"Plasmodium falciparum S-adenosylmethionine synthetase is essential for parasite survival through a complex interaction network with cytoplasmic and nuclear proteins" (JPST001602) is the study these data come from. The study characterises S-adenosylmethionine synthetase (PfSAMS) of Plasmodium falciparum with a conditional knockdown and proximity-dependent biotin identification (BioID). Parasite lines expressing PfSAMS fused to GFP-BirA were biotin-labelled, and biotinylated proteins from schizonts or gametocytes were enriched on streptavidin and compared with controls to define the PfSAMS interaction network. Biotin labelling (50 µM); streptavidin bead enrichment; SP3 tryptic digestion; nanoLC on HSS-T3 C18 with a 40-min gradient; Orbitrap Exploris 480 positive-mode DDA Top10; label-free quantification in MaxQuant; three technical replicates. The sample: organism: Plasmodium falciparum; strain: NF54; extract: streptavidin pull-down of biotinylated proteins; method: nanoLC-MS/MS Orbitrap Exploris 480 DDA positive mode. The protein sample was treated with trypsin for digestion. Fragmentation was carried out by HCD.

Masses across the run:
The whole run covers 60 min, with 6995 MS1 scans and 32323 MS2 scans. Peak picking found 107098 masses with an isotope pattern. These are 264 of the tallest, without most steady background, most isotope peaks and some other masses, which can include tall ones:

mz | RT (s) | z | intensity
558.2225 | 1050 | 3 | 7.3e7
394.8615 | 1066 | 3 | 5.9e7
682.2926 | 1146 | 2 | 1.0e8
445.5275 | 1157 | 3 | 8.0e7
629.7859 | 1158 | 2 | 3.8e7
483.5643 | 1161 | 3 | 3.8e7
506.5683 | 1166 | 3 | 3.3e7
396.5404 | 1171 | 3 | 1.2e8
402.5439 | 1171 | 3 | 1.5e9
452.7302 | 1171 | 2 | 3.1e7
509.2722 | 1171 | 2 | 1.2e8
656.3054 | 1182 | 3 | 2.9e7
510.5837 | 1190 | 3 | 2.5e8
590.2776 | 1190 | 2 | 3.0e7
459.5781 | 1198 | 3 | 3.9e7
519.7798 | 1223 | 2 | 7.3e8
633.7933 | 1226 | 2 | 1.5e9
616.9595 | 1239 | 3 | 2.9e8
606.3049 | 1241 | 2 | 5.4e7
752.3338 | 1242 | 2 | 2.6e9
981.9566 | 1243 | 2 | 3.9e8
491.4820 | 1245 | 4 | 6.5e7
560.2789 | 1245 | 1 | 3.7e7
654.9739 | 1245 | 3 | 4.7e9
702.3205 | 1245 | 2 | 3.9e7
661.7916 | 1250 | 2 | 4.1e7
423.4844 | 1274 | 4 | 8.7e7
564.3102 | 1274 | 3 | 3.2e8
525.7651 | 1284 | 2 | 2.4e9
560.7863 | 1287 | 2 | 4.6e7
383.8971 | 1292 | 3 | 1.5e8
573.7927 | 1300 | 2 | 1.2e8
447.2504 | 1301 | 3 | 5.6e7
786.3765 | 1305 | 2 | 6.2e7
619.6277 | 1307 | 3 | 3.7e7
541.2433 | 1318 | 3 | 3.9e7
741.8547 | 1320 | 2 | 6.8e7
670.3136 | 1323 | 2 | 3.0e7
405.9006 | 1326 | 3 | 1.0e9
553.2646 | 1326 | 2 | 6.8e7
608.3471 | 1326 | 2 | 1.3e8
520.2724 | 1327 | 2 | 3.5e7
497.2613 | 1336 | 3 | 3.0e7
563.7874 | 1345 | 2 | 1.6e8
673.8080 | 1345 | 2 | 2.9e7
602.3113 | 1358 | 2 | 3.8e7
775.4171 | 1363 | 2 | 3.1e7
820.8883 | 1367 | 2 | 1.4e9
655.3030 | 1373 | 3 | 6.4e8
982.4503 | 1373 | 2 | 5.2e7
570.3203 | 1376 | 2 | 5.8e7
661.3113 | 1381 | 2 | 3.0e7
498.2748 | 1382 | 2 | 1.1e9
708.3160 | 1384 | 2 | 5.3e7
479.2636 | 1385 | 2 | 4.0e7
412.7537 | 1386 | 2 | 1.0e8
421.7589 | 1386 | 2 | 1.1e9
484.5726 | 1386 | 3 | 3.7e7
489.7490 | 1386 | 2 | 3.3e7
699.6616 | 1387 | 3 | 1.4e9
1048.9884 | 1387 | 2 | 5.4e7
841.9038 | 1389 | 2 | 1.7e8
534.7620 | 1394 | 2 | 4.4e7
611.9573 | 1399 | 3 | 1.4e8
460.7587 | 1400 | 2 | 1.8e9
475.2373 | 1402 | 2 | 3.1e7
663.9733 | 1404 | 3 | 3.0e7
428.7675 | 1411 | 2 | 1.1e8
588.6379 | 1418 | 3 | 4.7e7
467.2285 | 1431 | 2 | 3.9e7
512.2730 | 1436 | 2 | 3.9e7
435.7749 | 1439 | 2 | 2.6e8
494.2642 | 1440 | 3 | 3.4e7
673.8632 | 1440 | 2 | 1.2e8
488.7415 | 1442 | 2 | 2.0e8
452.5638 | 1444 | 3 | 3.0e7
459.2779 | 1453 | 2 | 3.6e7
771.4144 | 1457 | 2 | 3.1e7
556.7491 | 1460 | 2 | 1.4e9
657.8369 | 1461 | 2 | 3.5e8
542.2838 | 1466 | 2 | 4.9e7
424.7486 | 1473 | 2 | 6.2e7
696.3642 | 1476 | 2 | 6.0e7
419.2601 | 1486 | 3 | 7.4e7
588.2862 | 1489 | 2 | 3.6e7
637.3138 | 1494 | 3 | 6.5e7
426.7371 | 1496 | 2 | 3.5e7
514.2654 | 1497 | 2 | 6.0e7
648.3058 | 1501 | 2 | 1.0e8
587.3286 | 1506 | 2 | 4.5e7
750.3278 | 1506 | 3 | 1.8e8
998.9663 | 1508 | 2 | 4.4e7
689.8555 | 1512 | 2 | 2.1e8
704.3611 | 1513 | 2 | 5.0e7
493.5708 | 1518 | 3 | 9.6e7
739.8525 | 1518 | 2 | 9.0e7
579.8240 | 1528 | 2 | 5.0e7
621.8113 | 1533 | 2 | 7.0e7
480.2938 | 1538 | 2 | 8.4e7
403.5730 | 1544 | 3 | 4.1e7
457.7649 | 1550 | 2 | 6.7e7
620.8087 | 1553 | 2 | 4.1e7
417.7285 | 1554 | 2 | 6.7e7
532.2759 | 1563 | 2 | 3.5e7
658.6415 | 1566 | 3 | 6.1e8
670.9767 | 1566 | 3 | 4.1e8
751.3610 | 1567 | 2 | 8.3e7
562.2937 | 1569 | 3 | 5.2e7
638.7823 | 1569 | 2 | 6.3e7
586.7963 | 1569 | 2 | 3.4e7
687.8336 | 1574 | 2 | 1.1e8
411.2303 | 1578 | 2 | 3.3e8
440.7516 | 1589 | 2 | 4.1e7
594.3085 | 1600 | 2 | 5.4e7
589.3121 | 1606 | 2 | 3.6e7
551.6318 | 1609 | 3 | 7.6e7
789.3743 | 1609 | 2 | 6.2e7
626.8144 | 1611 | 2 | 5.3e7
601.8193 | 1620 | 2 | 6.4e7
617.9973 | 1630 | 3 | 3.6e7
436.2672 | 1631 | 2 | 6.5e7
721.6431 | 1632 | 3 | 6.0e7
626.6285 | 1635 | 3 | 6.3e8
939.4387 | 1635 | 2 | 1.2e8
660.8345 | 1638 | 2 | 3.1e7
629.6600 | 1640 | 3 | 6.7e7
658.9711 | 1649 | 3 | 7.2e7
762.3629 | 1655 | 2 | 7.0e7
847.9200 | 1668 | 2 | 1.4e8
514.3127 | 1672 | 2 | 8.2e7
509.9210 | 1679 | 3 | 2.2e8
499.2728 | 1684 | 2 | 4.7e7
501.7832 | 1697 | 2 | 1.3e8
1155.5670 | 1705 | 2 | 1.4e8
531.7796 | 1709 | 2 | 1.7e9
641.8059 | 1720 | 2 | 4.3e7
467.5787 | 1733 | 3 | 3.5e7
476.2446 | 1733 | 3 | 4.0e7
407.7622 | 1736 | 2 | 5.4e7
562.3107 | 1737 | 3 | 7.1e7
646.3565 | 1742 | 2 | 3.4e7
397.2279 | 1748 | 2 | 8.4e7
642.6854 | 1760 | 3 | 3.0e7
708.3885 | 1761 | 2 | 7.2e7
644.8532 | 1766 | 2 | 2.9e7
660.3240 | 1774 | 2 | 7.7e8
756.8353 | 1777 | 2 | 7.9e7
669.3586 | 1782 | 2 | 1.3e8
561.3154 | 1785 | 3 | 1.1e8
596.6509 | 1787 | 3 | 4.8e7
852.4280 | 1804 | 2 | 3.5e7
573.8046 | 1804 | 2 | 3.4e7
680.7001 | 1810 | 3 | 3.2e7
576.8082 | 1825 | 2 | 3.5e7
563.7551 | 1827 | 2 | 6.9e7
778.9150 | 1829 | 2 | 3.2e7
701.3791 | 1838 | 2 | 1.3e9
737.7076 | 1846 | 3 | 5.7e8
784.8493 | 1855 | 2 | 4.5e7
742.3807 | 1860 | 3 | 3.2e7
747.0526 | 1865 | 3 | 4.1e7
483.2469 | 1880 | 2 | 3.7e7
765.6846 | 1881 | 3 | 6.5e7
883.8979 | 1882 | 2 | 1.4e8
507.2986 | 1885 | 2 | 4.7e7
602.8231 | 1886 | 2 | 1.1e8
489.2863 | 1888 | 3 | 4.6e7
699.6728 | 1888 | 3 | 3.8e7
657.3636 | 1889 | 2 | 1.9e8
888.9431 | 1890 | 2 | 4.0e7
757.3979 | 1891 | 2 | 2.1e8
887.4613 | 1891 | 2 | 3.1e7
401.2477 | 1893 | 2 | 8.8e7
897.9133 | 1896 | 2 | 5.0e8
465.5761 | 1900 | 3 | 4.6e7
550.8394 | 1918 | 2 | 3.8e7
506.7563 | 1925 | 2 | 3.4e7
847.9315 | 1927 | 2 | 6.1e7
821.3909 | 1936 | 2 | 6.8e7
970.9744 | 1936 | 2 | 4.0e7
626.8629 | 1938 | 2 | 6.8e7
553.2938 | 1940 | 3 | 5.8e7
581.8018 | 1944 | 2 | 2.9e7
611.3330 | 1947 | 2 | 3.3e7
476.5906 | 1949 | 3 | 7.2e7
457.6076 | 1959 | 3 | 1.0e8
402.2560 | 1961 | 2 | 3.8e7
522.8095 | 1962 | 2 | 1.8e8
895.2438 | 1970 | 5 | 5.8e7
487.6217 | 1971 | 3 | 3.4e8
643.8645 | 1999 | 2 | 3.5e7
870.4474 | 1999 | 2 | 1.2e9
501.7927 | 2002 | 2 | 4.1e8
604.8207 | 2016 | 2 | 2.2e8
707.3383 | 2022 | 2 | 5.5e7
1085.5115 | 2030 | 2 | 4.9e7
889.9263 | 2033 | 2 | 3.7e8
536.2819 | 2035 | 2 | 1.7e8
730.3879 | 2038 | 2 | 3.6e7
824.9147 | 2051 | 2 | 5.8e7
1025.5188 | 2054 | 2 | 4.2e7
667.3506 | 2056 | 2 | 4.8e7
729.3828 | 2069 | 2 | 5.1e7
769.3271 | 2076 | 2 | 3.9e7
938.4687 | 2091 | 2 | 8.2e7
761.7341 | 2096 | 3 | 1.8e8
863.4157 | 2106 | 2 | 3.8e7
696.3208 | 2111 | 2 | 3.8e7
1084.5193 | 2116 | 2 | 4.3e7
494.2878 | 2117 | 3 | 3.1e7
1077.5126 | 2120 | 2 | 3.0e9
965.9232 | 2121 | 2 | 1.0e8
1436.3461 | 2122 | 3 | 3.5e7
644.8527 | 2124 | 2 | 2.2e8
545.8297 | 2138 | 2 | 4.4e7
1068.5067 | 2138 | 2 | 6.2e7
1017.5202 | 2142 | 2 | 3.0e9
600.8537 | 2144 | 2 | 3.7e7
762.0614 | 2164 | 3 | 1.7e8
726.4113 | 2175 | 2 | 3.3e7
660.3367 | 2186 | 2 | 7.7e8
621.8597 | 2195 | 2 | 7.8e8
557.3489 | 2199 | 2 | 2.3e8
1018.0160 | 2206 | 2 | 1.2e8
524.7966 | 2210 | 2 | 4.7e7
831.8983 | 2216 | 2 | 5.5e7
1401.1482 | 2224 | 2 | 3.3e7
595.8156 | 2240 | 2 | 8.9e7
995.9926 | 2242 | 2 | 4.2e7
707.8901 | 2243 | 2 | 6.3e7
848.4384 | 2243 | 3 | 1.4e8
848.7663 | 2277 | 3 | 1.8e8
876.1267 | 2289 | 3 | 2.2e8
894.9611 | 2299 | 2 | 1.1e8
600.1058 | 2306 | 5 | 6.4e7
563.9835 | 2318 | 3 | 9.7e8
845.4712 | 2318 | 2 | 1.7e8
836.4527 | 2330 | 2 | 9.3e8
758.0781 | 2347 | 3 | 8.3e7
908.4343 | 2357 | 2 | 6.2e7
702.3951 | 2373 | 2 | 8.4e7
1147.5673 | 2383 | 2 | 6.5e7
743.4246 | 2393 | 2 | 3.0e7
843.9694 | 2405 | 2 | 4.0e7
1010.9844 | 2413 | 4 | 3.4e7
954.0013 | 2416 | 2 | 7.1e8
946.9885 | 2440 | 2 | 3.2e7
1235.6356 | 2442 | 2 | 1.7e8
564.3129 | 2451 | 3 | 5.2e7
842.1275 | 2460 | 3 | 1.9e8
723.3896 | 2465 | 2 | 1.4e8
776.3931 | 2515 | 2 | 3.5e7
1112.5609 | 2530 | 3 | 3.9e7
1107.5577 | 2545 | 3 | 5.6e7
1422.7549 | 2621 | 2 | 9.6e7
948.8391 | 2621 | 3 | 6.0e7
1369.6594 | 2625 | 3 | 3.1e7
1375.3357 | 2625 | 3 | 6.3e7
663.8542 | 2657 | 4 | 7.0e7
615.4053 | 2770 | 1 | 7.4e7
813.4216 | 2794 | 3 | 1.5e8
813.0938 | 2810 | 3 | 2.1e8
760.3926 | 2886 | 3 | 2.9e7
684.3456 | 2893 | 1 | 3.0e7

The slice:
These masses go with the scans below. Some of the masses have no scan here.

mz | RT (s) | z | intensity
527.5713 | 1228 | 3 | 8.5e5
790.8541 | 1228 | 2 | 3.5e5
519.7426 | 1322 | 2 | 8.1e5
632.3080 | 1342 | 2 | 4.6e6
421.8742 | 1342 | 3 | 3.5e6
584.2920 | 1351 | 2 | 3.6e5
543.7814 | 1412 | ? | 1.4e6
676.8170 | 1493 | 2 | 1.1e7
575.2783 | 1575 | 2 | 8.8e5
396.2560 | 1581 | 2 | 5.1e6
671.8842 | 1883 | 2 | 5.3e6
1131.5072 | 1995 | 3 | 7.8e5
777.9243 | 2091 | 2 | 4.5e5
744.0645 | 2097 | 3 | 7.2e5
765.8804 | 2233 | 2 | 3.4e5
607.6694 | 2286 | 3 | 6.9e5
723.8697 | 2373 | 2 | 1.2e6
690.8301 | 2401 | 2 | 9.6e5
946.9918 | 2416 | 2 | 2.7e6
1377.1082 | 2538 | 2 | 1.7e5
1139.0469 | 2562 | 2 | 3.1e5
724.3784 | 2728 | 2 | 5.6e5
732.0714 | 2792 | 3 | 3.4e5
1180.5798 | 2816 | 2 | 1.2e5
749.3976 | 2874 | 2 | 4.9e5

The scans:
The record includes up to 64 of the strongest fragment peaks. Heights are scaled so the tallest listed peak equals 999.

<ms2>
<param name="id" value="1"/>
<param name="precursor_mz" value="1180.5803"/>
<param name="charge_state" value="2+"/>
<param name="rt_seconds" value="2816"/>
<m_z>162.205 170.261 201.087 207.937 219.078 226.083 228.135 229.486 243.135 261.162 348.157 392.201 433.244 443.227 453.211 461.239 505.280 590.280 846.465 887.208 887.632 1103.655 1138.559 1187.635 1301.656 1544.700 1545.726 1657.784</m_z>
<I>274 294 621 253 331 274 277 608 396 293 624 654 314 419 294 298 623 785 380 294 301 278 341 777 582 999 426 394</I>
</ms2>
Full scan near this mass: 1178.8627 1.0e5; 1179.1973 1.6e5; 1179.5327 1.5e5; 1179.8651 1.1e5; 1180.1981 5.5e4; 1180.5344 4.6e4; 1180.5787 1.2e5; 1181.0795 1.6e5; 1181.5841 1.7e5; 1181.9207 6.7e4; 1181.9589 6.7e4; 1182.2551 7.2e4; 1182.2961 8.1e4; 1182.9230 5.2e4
Top candidate: EAFIELLNEYYENNILNMK (99%)
Labelled peaks:
m/z 392.201: y3
m/z 505.280: y4
m/z 846.465: y7
m/z 1138.559: y9
m/z 1544.700: y12
m/z 1657.784: y13
m/z 201.087: b2
m/z 348.157: b3
m/z 461.239: b4
m/z 590.280: b5
m/z 443.227: b4-H2O
m/z 433.244: a4
m/z 228.135: int LN
m/z 243.135: int IE
m/z 261.162: int FI

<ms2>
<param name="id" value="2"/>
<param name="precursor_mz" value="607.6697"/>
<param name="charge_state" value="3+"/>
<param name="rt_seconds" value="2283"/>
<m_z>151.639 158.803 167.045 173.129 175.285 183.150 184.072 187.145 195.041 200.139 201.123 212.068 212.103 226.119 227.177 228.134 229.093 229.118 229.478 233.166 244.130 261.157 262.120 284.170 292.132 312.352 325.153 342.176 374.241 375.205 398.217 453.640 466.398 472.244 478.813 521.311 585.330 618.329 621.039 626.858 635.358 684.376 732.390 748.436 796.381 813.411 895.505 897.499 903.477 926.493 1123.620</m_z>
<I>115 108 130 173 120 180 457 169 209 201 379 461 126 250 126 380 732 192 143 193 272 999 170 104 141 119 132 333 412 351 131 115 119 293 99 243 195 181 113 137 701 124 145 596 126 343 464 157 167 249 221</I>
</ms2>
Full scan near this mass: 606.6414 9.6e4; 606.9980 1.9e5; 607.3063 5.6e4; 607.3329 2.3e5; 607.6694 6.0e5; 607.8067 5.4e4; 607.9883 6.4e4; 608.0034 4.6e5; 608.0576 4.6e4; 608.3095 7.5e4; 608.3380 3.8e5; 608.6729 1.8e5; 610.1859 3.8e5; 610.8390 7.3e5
Top candidate: NNIIDKDIFINFINK (99%)
Labelled peaks:
m/z 261.157: y2
m/z 374.241: y3
m/z 521.311: y4
m/z 635.358: y5
m/z 748.436: y6
m/z 895.505: y7
m/z 1123.620: y9
m/z 229.093: b2
m/z 342.176: b3
m/z 813.411: b7
m/z 926.493: b8
m/z 244.130: y2-NH3
m/z 618.329: y5-NH3
m/z 212.068: b2-NH3
m/z 325.153: b3-NH3
m/z 796.381: b7-NH3
m/z 200.139: int NI-CO
m/z 201.123: int ID-CO
m/z 227.177: int II
m/z 228.134: int NI
m/z 229.118: int ID
m/z 262.120: int NF
m/z 375.205: int FIN
m/z 472.244: int IDKD

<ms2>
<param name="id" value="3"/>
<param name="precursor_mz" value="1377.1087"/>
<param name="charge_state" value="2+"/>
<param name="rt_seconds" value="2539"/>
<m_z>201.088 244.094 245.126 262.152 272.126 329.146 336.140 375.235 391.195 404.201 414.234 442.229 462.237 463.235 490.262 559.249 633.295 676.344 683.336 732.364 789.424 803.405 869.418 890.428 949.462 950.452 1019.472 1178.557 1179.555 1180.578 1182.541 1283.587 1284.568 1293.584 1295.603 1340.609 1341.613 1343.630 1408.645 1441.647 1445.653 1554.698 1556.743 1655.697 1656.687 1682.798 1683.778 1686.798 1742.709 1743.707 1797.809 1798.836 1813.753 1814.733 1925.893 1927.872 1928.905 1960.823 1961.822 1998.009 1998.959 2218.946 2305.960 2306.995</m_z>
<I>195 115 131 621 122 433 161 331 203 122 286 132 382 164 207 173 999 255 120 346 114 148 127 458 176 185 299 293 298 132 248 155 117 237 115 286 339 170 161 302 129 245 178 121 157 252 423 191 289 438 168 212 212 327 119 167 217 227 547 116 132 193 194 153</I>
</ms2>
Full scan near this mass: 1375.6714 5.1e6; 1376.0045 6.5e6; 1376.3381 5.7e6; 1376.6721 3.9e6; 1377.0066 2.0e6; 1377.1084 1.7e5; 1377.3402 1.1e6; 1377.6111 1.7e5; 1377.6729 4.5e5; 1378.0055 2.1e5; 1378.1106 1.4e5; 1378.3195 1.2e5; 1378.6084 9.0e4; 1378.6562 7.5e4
Top candidate: FGMISSGIFASC(cam)SDDGTAC(cam)IWDISR (99%)
Labelled peaks:
m/z 262.152: y2
m/z 375.235: y3
m/z 490.262: y4
m/z 676.344: y5
m/z 789.424: y6
m/z 949.462: y7
m/z 1178.557: y10
m/z 1293.584: y11
m/z 1655.697: y14
m/z 1742.709: y15
m/z 1813.753: y16
m/z 1960.823: y17
m/z 336.140: b3
m/z 245.126: y2-NH3
m/z 1179.555: y10 13C
m/z 1656.687: y14 13C
m/z 1743.707: y15 13C

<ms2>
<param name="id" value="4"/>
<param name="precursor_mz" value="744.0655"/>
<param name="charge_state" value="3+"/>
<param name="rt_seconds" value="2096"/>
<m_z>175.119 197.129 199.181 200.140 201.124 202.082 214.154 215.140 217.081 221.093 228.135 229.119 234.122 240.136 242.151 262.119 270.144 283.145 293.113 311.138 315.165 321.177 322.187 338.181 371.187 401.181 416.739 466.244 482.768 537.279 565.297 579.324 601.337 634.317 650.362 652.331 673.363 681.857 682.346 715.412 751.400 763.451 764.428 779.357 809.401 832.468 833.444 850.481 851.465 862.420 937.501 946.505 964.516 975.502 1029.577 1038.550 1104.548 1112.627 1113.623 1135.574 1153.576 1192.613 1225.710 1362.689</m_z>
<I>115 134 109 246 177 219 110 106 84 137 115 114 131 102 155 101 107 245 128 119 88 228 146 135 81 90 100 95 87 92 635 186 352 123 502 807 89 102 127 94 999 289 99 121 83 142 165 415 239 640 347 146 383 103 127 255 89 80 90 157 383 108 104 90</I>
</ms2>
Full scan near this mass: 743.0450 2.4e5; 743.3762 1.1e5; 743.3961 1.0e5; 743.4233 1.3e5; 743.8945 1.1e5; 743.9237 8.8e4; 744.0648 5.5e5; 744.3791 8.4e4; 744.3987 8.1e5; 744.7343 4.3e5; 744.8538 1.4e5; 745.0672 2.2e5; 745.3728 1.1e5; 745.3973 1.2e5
Top candidate: ISHAGLALSNLDTSVVSPFSSK (99%)
Labelled peaks:
m/z 321.177: y3
m/z 565.297: y5
m/z 652.331: y6
m/z 751.400: y7
m/z 937.501: y9
m/z 1038.550: y10
m/z 1153.576: y11
m/z 201.124: b2
m/z 338.181: b3
m/z 466.244: b5
m/z 579.324: b6
m/z 650.362: b7
m/z 763.451: b8
m/z 850.481: b9
m/z 964.516: b10
m/z 482.768: b10²⁺
m/z 833.444: b17²⁺
m/z 634.317: y6-H2O
m/z 1135.574: y11-H2O
m/z 832.468: b9-H2O
m/z 416.739: b9-H2O²⁺
m/z 946.505: b10-H2O
m/z 1362.689: b14-H2O
m/z 681.857: b14-H2O²⁺
m/z 682.346: b14-NH3²⁺
m/z 200.140: int NL-CO
m/z 202.082: int SN
m/z 217.081: int DT
m/z 228.135: int NL
m/z 229.119: int LD
m/z 242.151: int AGL
m/z 315.165: int LSN

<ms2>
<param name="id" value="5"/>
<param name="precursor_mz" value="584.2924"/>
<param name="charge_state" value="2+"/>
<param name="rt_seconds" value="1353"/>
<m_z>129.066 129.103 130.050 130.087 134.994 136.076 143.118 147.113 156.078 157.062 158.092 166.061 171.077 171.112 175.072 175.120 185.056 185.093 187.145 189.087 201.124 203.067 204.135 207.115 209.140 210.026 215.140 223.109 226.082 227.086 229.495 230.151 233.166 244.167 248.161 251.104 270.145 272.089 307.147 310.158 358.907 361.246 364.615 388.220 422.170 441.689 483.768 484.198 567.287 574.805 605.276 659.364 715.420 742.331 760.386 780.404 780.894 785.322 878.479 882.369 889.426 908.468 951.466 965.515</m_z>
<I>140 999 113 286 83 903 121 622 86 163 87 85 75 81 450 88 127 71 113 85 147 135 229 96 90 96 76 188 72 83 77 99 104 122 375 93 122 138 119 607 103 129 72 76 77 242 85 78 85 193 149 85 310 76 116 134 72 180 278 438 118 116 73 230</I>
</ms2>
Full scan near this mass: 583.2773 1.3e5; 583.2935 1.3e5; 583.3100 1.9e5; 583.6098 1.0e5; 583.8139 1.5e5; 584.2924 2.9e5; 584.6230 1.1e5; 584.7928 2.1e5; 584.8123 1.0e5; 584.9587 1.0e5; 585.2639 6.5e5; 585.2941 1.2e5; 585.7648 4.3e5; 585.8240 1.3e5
Top candidate: DSSYK(bio)ITK (90%)
Labelled peaks:
m/z 147.113: y1
m/z 248.161: y2
m/z 361.246: y3
m/z 715.420: y4
m/z 878.479: y5
m/z 965.515: y6
m/z 203.067: b2
m/z 129.103: y1-H2O
m/z 130.087: y1-NH3
m/z 230.151: y2-H2O
m/z 185.056: b2-H2O
m/z 272.089: b3-H2O
m/z 175.072: a2
m/z 605.276: int SYK(bio)
m/z 136.076: imm Y

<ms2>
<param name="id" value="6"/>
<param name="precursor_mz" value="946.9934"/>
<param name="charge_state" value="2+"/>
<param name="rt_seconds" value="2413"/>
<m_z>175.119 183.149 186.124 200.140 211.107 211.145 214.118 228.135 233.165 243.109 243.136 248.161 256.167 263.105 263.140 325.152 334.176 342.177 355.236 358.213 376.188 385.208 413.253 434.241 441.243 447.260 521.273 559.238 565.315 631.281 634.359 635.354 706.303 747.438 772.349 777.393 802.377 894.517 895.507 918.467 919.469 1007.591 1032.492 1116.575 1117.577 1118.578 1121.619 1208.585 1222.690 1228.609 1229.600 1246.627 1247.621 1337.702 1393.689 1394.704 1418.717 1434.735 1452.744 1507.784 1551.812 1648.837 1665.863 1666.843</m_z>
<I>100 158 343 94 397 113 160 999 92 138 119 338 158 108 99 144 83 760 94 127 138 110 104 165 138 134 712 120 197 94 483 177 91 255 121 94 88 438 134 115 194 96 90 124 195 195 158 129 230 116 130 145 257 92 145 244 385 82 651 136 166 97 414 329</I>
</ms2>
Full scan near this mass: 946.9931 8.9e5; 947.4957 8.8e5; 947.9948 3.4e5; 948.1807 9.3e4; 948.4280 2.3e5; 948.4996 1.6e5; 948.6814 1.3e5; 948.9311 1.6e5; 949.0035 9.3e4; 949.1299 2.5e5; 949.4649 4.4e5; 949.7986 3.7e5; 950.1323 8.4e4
Top candidate: VQNVDDTNIFIISWTK (99%)
Labelled peaks:
m/z 248.161: y2
m/z 434.241: y3
m/z 521.273: y4
m/z 634.359: y5
m/z 747.438: y6
m/z 894.517: y7
m/z 1007.591: y8
m/z 1121.619: y9
m/z 1222.690: y10
m/z 1337.702: y11
m/z 1452.744: y12
m/z 1551.812: y13
m/z 1665.863: y14
m/z 228.135: b2
m/z 342.177: b3
m/z 441.243: b4
m/z 772.349: b7
m/z 1434.735: y12-H2O
m/z 1648.837: y14-NH3
m/z 211.107: b2-NH3
m/z 325.152: b3-NH3
m/z 200.140: a2
m/z 413.253: a4
m/z 186.124: int NV-CO
m/z 214.118: int NV
m/z 243.109: int QN

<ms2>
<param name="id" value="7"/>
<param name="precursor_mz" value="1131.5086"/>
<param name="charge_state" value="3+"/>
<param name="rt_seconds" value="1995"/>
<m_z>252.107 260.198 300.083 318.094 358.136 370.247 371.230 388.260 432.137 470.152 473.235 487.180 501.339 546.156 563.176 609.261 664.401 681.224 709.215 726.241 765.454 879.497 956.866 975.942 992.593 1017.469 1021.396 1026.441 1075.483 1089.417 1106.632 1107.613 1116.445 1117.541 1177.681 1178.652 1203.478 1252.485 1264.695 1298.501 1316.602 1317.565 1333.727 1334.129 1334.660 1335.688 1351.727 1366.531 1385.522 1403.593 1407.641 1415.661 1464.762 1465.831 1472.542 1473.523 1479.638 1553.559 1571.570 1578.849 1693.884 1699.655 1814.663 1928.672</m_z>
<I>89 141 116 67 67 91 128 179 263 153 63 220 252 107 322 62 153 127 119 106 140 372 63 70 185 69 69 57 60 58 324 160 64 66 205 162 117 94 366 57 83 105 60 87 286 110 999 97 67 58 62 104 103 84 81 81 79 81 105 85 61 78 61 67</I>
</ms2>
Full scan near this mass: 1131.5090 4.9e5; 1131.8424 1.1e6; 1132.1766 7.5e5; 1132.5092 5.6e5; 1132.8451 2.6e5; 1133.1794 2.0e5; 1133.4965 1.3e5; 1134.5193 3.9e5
Top candidate: DSDNMYSTC(cam)SHSSVQDNISSANLNTYLQLK (99%)
Labelled peaks:
m/z 260.198: y2
m/z 388.260: y3
m/z 501.339: y4
m/z 664.401: y5
m/z 765.454: y6
m/z 879.497: y7
m/z 992.593: y8
m/z 1106.632: y9
m/z 1264.695: y11
m/z 1351.727: y12
m/z 1578.849: y14
m/z 1693.884: y15
m/z 1334.129: y24²⁺
m/z 1415.661: y25²⁺
m/z 318.094: b3
m/z 432.137: b4
m/z 563.176: b5
m/z 726.241: b6
m/z 1571.570: b14
m/z 1699.655: b15
m/z 1814.663: b16
m/z 1021.396: b18²⁺
m/z 370.247: y3-H2O
m/z 371.230: y3-NH3
m/z 1333.727: y12-H2O
m/z 300.083: b3-H2O
m/z 546.156: b5-NH3
m/z 709.215: b6-NH3
m/z 1553.559: b14-H2O
m/z 358.136: int QDN

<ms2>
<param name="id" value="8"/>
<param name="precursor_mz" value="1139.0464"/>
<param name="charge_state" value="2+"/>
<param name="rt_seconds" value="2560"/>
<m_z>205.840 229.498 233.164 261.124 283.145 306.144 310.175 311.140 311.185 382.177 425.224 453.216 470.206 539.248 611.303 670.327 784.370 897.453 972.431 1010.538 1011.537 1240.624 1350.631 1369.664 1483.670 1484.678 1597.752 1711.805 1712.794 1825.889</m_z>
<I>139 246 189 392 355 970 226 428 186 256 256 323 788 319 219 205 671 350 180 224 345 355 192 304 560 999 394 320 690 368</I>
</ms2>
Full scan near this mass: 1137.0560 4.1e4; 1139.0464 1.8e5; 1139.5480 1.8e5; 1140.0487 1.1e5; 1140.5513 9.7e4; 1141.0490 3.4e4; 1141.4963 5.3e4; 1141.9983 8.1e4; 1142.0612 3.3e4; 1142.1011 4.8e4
Top candidate: AAYFLDIDENDLINSLC(cam)YK (99%)
Labelled peaks:
m/z 310.175: y2
m/z 470.206: y3
m/z 670.327: y5
m/z 784.370: y6
m/z 897.453: y7
m/z 1010.538: y8
m/z 1483.670: y12
m/z 1711.805: y14
m/z 306.144: b3
m/z 453.216: b4
m/z 611.303: y10-H2O²⁺
m/z 1350.631: y11-H2O
m/z 283.145: int YF-CO
m/z 311.140: int YF
m/z 382.177: int AYF
m/z 539.248: int YFLD
m/z 1484.678: y12 13C

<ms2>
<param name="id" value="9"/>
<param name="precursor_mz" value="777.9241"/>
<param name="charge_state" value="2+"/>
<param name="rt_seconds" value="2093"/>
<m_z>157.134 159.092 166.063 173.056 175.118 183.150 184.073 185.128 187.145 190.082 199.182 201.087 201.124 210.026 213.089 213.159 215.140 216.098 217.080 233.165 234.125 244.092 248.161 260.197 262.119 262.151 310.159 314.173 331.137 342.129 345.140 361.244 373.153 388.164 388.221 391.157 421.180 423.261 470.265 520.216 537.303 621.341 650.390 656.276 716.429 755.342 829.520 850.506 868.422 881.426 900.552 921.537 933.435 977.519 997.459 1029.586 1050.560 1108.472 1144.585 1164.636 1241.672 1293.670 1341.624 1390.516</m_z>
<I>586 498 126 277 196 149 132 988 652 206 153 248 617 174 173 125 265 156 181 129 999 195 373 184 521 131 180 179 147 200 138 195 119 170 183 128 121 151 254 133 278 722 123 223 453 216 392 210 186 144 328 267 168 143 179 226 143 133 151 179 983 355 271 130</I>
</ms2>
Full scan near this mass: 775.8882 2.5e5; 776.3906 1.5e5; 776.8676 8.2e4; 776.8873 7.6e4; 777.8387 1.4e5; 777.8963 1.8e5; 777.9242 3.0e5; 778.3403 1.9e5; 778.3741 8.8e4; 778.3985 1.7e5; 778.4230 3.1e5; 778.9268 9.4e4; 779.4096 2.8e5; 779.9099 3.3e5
Top candidate: IAEPDEALNQLLTK (99%)
Labelled peaks:
m/z 248.161: y2
m/z 361.244: y3
m/z 716.429: y6
m/z 829.520: y7
m/z 900.552: y8
m/z 1029.586: y9
m/z 1241.672: y11
m/z 621.341: y11²⁺
m/z 185.128: b2
m/z 314.173: b3
m/z 157.134: a2
m/z 342.129: int EPD

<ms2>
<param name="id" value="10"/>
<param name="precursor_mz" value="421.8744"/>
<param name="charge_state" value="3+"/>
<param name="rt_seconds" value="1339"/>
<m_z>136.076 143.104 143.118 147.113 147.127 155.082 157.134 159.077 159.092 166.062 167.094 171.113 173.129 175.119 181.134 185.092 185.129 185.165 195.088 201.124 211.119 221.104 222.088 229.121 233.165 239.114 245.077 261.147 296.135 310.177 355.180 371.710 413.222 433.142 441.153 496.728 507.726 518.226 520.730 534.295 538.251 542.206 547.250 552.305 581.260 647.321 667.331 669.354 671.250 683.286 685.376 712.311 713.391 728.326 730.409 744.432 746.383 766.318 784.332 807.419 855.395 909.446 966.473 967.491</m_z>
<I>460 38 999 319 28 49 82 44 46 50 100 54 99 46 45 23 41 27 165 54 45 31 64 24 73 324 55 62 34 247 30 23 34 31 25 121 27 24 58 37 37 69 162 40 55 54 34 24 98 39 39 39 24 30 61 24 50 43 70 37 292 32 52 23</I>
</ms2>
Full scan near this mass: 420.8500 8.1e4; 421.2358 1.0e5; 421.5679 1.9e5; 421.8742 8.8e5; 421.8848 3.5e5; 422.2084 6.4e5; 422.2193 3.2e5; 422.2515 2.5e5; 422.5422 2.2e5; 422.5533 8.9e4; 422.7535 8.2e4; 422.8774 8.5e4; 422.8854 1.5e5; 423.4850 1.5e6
Top candidate: GITHGMDELYK (99%)
Labelled peaks:
m/z 147.113: y1
m/z 310.177: y2
m/z 552.305: y4
m/z 667.331: y5
m/z 855.395: y7
m/z 496.728: y8²⁺
m/z 547.250: y9²⁺
m/z 171.113: b2
m/z 712.311: b7
m/z 534.295: y4-H2O
m/z 538.251: y9-H2O²⁺
m/z 143.118: a2
m/z 167.094: int HG-CO
m/z 195.088: int HG
m/z 211.119: int TH-CO
m/z 221.104: int TH-H2O
m/z 239.114: int TH
m/z 245.077: int DE
m/z 296.135: int THG
m/z 433.142: int GMDE
m/z 441.153: int HGMD
m/z 136.076: imm Y

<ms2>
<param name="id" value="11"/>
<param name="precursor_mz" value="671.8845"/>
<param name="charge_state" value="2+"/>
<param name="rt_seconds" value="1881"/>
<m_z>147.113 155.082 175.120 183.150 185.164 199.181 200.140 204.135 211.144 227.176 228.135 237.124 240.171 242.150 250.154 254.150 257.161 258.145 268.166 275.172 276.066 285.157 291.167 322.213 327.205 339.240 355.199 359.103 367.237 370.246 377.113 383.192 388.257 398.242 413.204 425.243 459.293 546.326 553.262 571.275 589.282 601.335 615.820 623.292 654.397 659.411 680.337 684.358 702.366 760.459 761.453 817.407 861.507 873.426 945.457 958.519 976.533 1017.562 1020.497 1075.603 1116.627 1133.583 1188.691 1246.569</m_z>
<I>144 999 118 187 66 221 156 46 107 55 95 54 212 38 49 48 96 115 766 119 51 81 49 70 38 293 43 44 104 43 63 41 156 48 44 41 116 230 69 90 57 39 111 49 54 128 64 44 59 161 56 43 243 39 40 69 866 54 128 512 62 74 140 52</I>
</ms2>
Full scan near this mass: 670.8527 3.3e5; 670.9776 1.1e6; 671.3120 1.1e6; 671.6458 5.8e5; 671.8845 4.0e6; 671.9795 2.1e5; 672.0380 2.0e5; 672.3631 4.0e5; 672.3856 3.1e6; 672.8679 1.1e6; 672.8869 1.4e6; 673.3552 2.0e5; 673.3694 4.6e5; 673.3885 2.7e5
Top candidate: GPLVDTTLSALQK (99%)
Labelled peaks:
m/z 147.113: y1
m/z 275.172: y2
m/z 388.257: y3
m/z 459.293: y4
m/z 546.326: y5
m/z 659.411: y6
m/z 760.459: y7
m/z 861.507: y8
m/z 976.533: y9
m/z 1075.603: y10
m/z 1188.691: y11
m/z 155.082: b2
m/z 268.166: b3
m/z 367.237: b4
m/z 684.358: b7
m/z 257.161: y2-H2O
m/z 258.145: y2-NH3
m/z 370.246: y3-H2O
m/z 958.519: y9-H2O
m/z 250.154: b3-H2O
m/z 240.171: a3
m/z 339.240: a4
m/z 183.150: int PL-CO
m/z 211.144: int PL
m/z 242.150: int LQ
m/z 425.243: int PLVD

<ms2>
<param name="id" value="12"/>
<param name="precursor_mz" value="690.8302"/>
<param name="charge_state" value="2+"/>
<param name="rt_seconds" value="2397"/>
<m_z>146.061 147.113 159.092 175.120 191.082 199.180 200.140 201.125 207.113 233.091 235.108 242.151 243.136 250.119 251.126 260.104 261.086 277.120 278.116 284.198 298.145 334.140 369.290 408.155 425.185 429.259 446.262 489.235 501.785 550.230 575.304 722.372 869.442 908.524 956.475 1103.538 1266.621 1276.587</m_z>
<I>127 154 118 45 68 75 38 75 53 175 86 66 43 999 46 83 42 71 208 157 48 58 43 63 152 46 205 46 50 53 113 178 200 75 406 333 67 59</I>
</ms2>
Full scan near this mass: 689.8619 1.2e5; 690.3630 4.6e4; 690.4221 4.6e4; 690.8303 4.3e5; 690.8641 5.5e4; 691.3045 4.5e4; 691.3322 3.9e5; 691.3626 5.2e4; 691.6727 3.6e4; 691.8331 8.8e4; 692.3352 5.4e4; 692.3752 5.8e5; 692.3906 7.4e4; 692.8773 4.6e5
Top candidate: NYFSFFEGLEK (99%)
Labelled peaks:
m/z 147.113: y1
m/z 446.262: y4
m/z 575.304: y5
m/z 722.372: y6
m/z 869.442: y7
m/z 956.475: y8
m/z 1103.538: y9
m/z 278.116: b2
m/z 425.185: b3
m/z 260.104: b2-H2O
m/z 261.086: b2-NH3
m/z 408.155: b3-NH3
m/z 250.119: a2
m/z 207.113: int FS-CO
m/z 235.108: int FS
m/z 243.136: int LE
m/z 277.120: int FE
m/z 334.140: int FEG

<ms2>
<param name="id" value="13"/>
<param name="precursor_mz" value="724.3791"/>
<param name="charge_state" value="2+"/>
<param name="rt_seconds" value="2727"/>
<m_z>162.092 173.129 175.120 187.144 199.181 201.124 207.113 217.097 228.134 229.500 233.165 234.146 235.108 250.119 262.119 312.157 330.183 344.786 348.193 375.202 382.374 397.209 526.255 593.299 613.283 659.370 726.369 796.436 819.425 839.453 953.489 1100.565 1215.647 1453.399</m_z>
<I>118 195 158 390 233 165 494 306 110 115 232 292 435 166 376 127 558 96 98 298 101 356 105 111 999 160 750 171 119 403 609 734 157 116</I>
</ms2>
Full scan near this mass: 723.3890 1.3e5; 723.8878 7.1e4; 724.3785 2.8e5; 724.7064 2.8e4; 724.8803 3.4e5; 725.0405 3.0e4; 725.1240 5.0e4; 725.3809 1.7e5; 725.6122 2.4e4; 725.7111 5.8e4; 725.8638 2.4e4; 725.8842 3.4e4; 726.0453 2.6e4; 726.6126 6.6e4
Top candidate: FSIFNIISEYSK (99%)
Labelled peaks:
m/z 234.146: y2
m/z 397.209: y3
m/z 526.255: y4
m/z 613.283: y5
m/z 726.369: y6
m/z 839.453: y7
m/z 953.489: y8
m/z 1100.565: y9
m/z 235.108: b2
m/z 348.193: b3
m/z 217.097: b2-H2O
m/z 330.183: b3-H2O
m/z 207.113: a2
m/z 173.129: int SI-CO
m/z 201.124: int SI
m/z 228.134: int NI
m/z 262.119: int FN
m/z 375.202: int IFN

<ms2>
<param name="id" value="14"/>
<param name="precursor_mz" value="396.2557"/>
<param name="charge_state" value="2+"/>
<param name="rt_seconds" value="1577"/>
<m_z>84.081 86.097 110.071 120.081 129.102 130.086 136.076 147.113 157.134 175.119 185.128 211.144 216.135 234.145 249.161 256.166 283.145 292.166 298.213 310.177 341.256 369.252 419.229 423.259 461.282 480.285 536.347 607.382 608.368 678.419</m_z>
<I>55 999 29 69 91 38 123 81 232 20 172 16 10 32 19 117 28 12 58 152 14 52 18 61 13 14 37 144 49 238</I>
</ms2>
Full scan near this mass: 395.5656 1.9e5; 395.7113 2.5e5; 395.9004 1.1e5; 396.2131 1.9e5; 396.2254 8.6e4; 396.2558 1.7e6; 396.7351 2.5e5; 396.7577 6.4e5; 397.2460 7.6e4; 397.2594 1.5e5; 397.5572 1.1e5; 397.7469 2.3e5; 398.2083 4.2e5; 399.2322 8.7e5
Top candidate: IAALLYK (99%)
Labelled peaks:
m/z 147.113: y1
m/z 310.177: y2
m/z 423.259: y3
m/z 536.347: y4
m/z 607.382: y5
m/z 678.419: y6
m/z 185.128: b2
m/z 256.166: b3
m/z 369.252: b4
m/z 129.102: y1-H2O
m/z 130.086: y1-NH3
m/z 292.166: y2-H2O
m/z 157.134: a2
m/z 341.256: a4
m/z 298.213: int ALL
m/z 84.081: imm K-NH3
m/z 86.097: imm L/I
m/z 136.076: imm Y

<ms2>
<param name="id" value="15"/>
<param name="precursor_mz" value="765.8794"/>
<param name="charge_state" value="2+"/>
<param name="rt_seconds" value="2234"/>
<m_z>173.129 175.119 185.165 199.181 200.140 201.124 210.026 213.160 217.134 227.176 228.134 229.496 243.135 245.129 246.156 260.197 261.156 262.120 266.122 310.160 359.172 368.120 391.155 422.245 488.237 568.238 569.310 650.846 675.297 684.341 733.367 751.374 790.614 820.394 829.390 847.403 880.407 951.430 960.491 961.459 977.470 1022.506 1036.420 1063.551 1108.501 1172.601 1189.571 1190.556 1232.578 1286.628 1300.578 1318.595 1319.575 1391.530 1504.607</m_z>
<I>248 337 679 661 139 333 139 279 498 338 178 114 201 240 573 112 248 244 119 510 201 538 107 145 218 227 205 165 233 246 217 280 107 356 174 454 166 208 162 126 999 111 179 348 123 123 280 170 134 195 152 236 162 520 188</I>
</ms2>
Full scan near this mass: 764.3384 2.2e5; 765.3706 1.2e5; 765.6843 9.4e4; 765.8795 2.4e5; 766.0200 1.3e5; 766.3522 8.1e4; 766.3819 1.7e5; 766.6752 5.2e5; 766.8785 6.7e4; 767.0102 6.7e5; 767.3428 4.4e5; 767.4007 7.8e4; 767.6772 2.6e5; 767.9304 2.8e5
Top candidate: VLEN(deam)NIYDFFQK (55%); else VLENN(deam)IYDFFQK (40%)
Labelled peaks for the leading candidate:
m/z 422.245: y3
m/z 569.310: y4
m/z 684.341: y5
m/z 960.491: y7
m/z 1189.571: y9
m/z 1318.595: y10
m/z 213.160: b2
m/z 847.403: b7
m/z 829.390: y6-H2O
m/z 1300.578: y10-H2O
m/z 185.165: a2

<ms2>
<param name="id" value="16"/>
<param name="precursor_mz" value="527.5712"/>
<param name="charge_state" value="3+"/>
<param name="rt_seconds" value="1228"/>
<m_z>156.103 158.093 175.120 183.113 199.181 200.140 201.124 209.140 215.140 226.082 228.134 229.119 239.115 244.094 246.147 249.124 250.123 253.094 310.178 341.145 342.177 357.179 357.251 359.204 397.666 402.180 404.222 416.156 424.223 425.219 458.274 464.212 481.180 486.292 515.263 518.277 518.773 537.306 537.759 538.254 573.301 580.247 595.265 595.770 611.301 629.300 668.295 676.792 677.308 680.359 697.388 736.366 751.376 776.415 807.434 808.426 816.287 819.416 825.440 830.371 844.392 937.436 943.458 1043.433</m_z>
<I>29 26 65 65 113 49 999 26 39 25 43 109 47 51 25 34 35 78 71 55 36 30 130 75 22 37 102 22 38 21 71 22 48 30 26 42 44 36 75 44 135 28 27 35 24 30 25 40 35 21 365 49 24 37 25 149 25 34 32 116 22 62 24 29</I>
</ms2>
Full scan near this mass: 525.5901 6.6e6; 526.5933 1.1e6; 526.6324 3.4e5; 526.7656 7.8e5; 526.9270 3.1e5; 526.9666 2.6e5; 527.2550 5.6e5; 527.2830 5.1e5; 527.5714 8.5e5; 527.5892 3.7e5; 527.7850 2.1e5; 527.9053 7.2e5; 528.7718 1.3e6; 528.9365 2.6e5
Top candidate: DLYDHGDNNLNYK (99%)
Labelled peaks:
m/z 310.178: y2
m/z 424.223: y3
m/z 537.306: y4
m/z 937.436: y8
m/z 537.759: y9²⁺
m/z 595.265: y10²⁺
m/z 676.792: y11²⁺
m/z 229.119: b2
m/z 668.295: y11-NH3²⁺
m/z 201.124: a2
m/z 342.177: int NNL
m/z 416.156: int YDH
m/z 595.770: y10²⁺ 13C
Probable second peptide in the scan: DIQPNEPLK [z=2] - b3 357.179, y3 357.251, y4 486.292, y6 697.388

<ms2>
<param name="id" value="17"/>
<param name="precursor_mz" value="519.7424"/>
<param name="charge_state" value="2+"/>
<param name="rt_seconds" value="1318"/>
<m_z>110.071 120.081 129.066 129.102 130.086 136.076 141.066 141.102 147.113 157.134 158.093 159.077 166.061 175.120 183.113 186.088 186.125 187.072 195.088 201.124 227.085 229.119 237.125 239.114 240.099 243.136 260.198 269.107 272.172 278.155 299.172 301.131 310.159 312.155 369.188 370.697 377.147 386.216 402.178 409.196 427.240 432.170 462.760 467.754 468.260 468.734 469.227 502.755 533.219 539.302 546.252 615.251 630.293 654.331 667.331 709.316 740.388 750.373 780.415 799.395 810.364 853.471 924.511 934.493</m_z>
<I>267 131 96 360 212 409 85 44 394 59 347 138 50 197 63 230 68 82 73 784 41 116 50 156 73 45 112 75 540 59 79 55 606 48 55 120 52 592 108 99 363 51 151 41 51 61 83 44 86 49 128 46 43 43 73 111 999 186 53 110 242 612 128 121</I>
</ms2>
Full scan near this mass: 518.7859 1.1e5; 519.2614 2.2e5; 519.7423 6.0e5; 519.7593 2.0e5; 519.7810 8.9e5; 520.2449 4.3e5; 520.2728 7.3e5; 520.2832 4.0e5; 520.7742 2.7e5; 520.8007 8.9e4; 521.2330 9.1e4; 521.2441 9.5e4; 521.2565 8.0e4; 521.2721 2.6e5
Top candidate: DLTYHMMK (99%)
Labelled peaks:
m/z 147.113: y1
m/z 278.155: y2
m/z 409.196: y3
m/z 546.252: y4
m/z 709.316: y5
m/z 810.364: y6
m/z 229.119: b2
m/z 630.293: b5
m/z 129.102: y1-H2O
m/z 130.086: y1-NH3
m/z 312.155: b3-H2O
m/z 201.124: a2
m/z 402.178: int TYH
m/z 432.170: int YHM
m/z 533.219: int TYHM
m/z 110.071: imm H
m/z 136.076: imm Y

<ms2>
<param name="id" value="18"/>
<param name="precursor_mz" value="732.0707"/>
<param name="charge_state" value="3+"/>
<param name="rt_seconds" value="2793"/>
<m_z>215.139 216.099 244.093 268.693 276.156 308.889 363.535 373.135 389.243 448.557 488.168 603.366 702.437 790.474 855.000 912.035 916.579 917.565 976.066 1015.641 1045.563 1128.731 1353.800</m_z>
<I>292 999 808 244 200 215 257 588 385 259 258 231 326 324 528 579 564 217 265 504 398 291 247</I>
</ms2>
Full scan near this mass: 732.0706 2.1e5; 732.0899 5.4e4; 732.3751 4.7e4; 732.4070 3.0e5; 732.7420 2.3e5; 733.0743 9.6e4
Top candidate: NEELENISHLVTIVTILEK (99%)
Labelled peaks:
m/z 276.156: y2
m/z 389.243: y3
m/z 603.366: y5
m/z 702.437: y6
m/z 916.579: y8
m/z 1015.641: y9
m/z 1128.731: y10
m/z 790.474: y14²⁺
m/z 855.000: y15²⁺
m/z 976.066: y17²⁺
m/z 244.093: b2
m/z 373.135: b3
m/z 216.099: a2
m/z 215.139: int TI

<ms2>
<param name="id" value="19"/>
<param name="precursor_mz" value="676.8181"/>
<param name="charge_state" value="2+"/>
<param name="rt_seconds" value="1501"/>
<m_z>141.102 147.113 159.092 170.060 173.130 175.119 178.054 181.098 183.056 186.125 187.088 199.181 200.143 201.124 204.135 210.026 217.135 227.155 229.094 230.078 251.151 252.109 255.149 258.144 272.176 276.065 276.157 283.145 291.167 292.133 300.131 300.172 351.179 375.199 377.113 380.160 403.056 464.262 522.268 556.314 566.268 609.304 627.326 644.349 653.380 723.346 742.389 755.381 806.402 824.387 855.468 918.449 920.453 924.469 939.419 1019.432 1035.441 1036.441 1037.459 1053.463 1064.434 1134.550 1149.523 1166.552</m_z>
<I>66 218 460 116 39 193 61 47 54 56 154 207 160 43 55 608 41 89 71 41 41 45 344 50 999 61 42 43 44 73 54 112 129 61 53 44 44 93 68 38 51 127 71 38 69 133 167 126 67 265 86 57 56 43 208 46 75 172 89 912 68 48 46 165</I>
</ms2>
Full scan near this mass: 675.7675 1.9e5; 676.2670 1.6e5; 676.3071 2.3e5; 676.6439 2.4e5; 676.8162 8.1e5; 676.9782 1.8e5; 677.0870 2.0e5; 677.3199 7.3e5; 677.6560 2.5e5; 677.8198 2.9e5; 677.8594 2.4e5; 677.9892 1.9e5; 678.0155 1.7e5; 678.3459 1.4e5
Top candidate: WINDTNSFAER (99%)
Labelled peaks:
m/z 175.119: y1
m/z 375.199: y3
m/z 522.268: y4
m/z 609.304: y5
m/z 723.346: y6
m/z 824.387: y7
m/z 939.419: y8
m/z 1053.463: y9
m/z 1166.552: y10
m/z 300.172: b2
m/z 1035.441: y9-H2O
m/z 1036.441: y9-NH3
m/z 1149.523: y10-NH3
m/z 272.176: a2
m/z 230.078: int ND
m/z 159.092: imm W

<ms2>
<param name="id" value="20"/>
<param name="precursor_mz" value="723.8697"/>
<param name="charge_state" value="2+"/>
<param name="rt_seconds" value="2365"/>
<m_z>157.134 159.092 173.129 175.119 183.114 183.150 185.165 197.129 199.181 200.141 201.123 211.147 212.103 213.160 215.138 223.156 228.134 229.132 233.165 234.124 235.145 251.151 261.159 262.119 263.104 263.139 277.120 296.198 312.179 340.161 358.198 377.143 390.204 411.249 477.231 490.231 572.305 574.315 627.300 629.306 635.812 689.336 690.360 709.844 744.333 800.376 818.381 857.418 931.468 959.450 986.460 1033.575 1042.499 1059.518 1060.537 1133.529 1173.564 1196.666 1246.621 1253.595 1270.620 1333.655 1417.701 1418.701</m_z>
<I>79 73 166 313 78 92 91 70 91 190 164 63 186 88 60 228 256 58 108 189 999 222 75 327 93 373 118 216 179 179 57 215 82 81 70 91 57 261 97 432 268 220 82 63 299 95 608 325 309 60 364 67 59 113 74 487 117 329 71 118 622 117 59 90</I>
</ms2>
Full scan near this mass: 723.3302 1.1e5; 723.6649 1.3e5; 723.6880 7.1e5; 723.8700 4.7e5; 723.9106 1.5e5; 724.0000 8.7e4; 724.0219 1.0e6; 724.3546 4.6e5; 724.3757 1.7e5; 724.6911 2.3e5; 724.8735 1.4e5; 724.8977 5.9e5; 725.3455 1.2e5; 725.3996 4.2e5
Top candidate: ISIFEIDGSYFR (99%)
Labelled peaks:
m/z 175.119: y1
m/z 629.306: y5
m/z 744.333: y6
m/z 857.418: y7
m/z 986.460: y8
m/z 1133.529: y9
m/z 1246.621: y10
m/z 1333.655: y11
m/z 201.123: b2
m/z 183.114: b2-H2O
m/z 296.198: b3-H2O
m/z 572.305: b5-H2O
m/z 173.129: a2
m/z 390.204: int IFE
Probable second peptide in the scan: YVINFDFPNQIEDYVHR [z=3] - b2 263.139, y2 312.179, y3 411.249, y4 574.315, y5 689.336, y6 818.381, y7 931.468, y8 1059.518, y9 1173.564, y10 1270.620

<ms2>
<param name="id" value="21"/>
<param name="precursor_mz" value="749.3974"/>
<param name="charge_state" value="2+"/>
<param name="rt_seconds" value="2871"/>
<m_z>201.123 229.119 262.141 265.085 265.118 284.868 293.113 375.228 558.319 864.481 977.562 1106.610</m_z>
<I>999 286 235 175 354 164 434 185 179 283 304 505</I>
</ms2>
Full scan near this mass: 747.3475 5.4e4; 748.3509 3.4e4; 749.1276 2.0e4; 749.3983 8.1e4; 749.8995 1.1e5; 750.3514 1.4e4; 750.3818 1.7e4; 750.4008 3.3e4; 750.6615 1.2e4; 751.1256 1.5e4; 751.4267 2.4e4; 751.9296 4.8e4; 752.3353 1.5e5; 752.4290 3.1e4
Top candidate: DLYELVNYLIDK (99%)
Labelled peaks:
m/z 262.141: y2
m/z 375.228: y3
m/z 864.481: y7
m/z 977.562: y8
m/z 1106.610: y9
m/z 229.119: b2
m/z 201.123: a2
m/z 265.118: int YE-CO
m/z 293.113: int YE

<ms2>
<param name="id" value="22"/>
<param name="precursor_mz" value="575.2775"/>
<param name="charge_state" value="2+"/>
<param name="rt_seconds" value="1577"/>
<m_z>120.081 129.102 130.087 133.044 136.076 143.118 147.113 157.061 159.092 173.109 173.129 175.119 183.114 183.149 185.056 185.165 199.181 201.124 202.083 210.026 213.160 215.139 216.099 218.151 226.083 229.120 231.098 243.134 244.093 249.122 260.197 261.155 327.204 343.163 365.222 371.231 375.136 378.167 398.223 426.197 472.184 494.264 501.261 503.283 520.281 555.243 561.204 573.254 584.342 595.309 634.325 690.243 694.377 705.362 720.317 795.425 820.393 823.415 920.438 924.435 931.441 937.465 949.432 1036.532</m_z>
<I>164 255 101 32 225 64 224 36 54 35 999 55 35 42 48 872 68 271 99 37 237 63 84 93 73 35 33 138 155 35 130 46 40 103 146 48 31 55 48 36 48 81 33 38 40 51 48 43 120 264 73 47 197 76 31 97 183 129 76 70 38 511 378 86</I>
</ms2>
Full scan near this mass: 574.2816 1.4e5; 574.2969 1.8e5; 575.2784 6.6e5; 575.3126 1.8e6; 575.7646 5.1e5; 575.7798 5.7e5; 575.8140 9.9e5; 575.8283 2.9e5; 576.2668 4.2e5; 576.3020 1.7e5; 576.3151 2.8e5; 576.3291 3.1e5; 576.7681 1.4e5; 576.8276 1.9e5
Top candidate: SIEDMANEIK (98%)
Labelled peaks:
m/z 147.113: y1
m/z 260.197: y2
m/z 503.283: y4
m/z 705.362: y6
m/z 820.393: y7
m/z 949.432: y8
m/z 201.124: b2
m/z 129.102: y1-H2O
m/z 130.087: y1-NH3
m/z 371.231: y3-H2O
m/z 183.114: b2-H2O
m/z 173.129: a2

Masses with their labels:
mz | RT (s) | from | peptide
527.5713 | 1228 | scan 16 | DLYDHGDNNLNYK
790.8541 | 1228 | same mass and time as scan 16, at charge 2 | DLYDHGDNNLNYK
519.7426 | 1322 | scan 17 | DLTYHMMK
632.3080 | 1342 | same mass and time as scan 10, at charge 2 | GITHGMDELYK
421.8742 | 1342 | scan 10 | GITHGMDELYK
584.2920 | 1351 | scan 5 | DSSYK(bio)ITK
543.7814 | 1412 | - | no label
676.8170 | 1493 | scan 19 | WINDTNSFAER
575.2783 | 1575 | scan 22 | SIEDMANEIK
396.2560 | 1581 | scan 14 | IAALLYK
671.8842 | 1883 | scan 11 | GPLVDTTLSALQK
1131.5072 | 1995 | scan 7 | DSDNMYSTC(cam)SHSSVQDNISSANLNTYLQLK
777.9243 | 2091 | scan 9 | IAEPDEALNQLLTK
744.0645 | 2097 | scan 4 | ISHAGLALSNLDTSVVSPFSSK
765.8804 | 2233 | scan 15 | VLEN(deam)NIYDFFQK (site uncertain)
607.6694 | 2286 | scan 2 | NNIIDKDIFINFINK
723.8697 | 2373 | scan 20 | ISIFEIDGSYFR
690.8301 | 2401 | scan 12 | NYFSFFEGLEK
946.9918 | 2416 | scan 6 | VQNVDDTNIFIISWTK
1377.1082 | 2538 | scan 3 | FGMISSGIFASC(cam)SDDGTAC(cam)IWDISR
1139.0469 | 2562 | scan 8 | AAYFLDIDENDLINSLC(cam)YK
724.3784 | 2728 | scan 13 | FSIFNIISEYSK
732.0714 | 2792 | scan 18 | NEELENISHLVTIVTILEK
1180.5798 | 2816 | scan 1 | EAFIELLNEYYENNILNMK
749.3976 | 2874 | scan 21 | DLYELVNYLIDK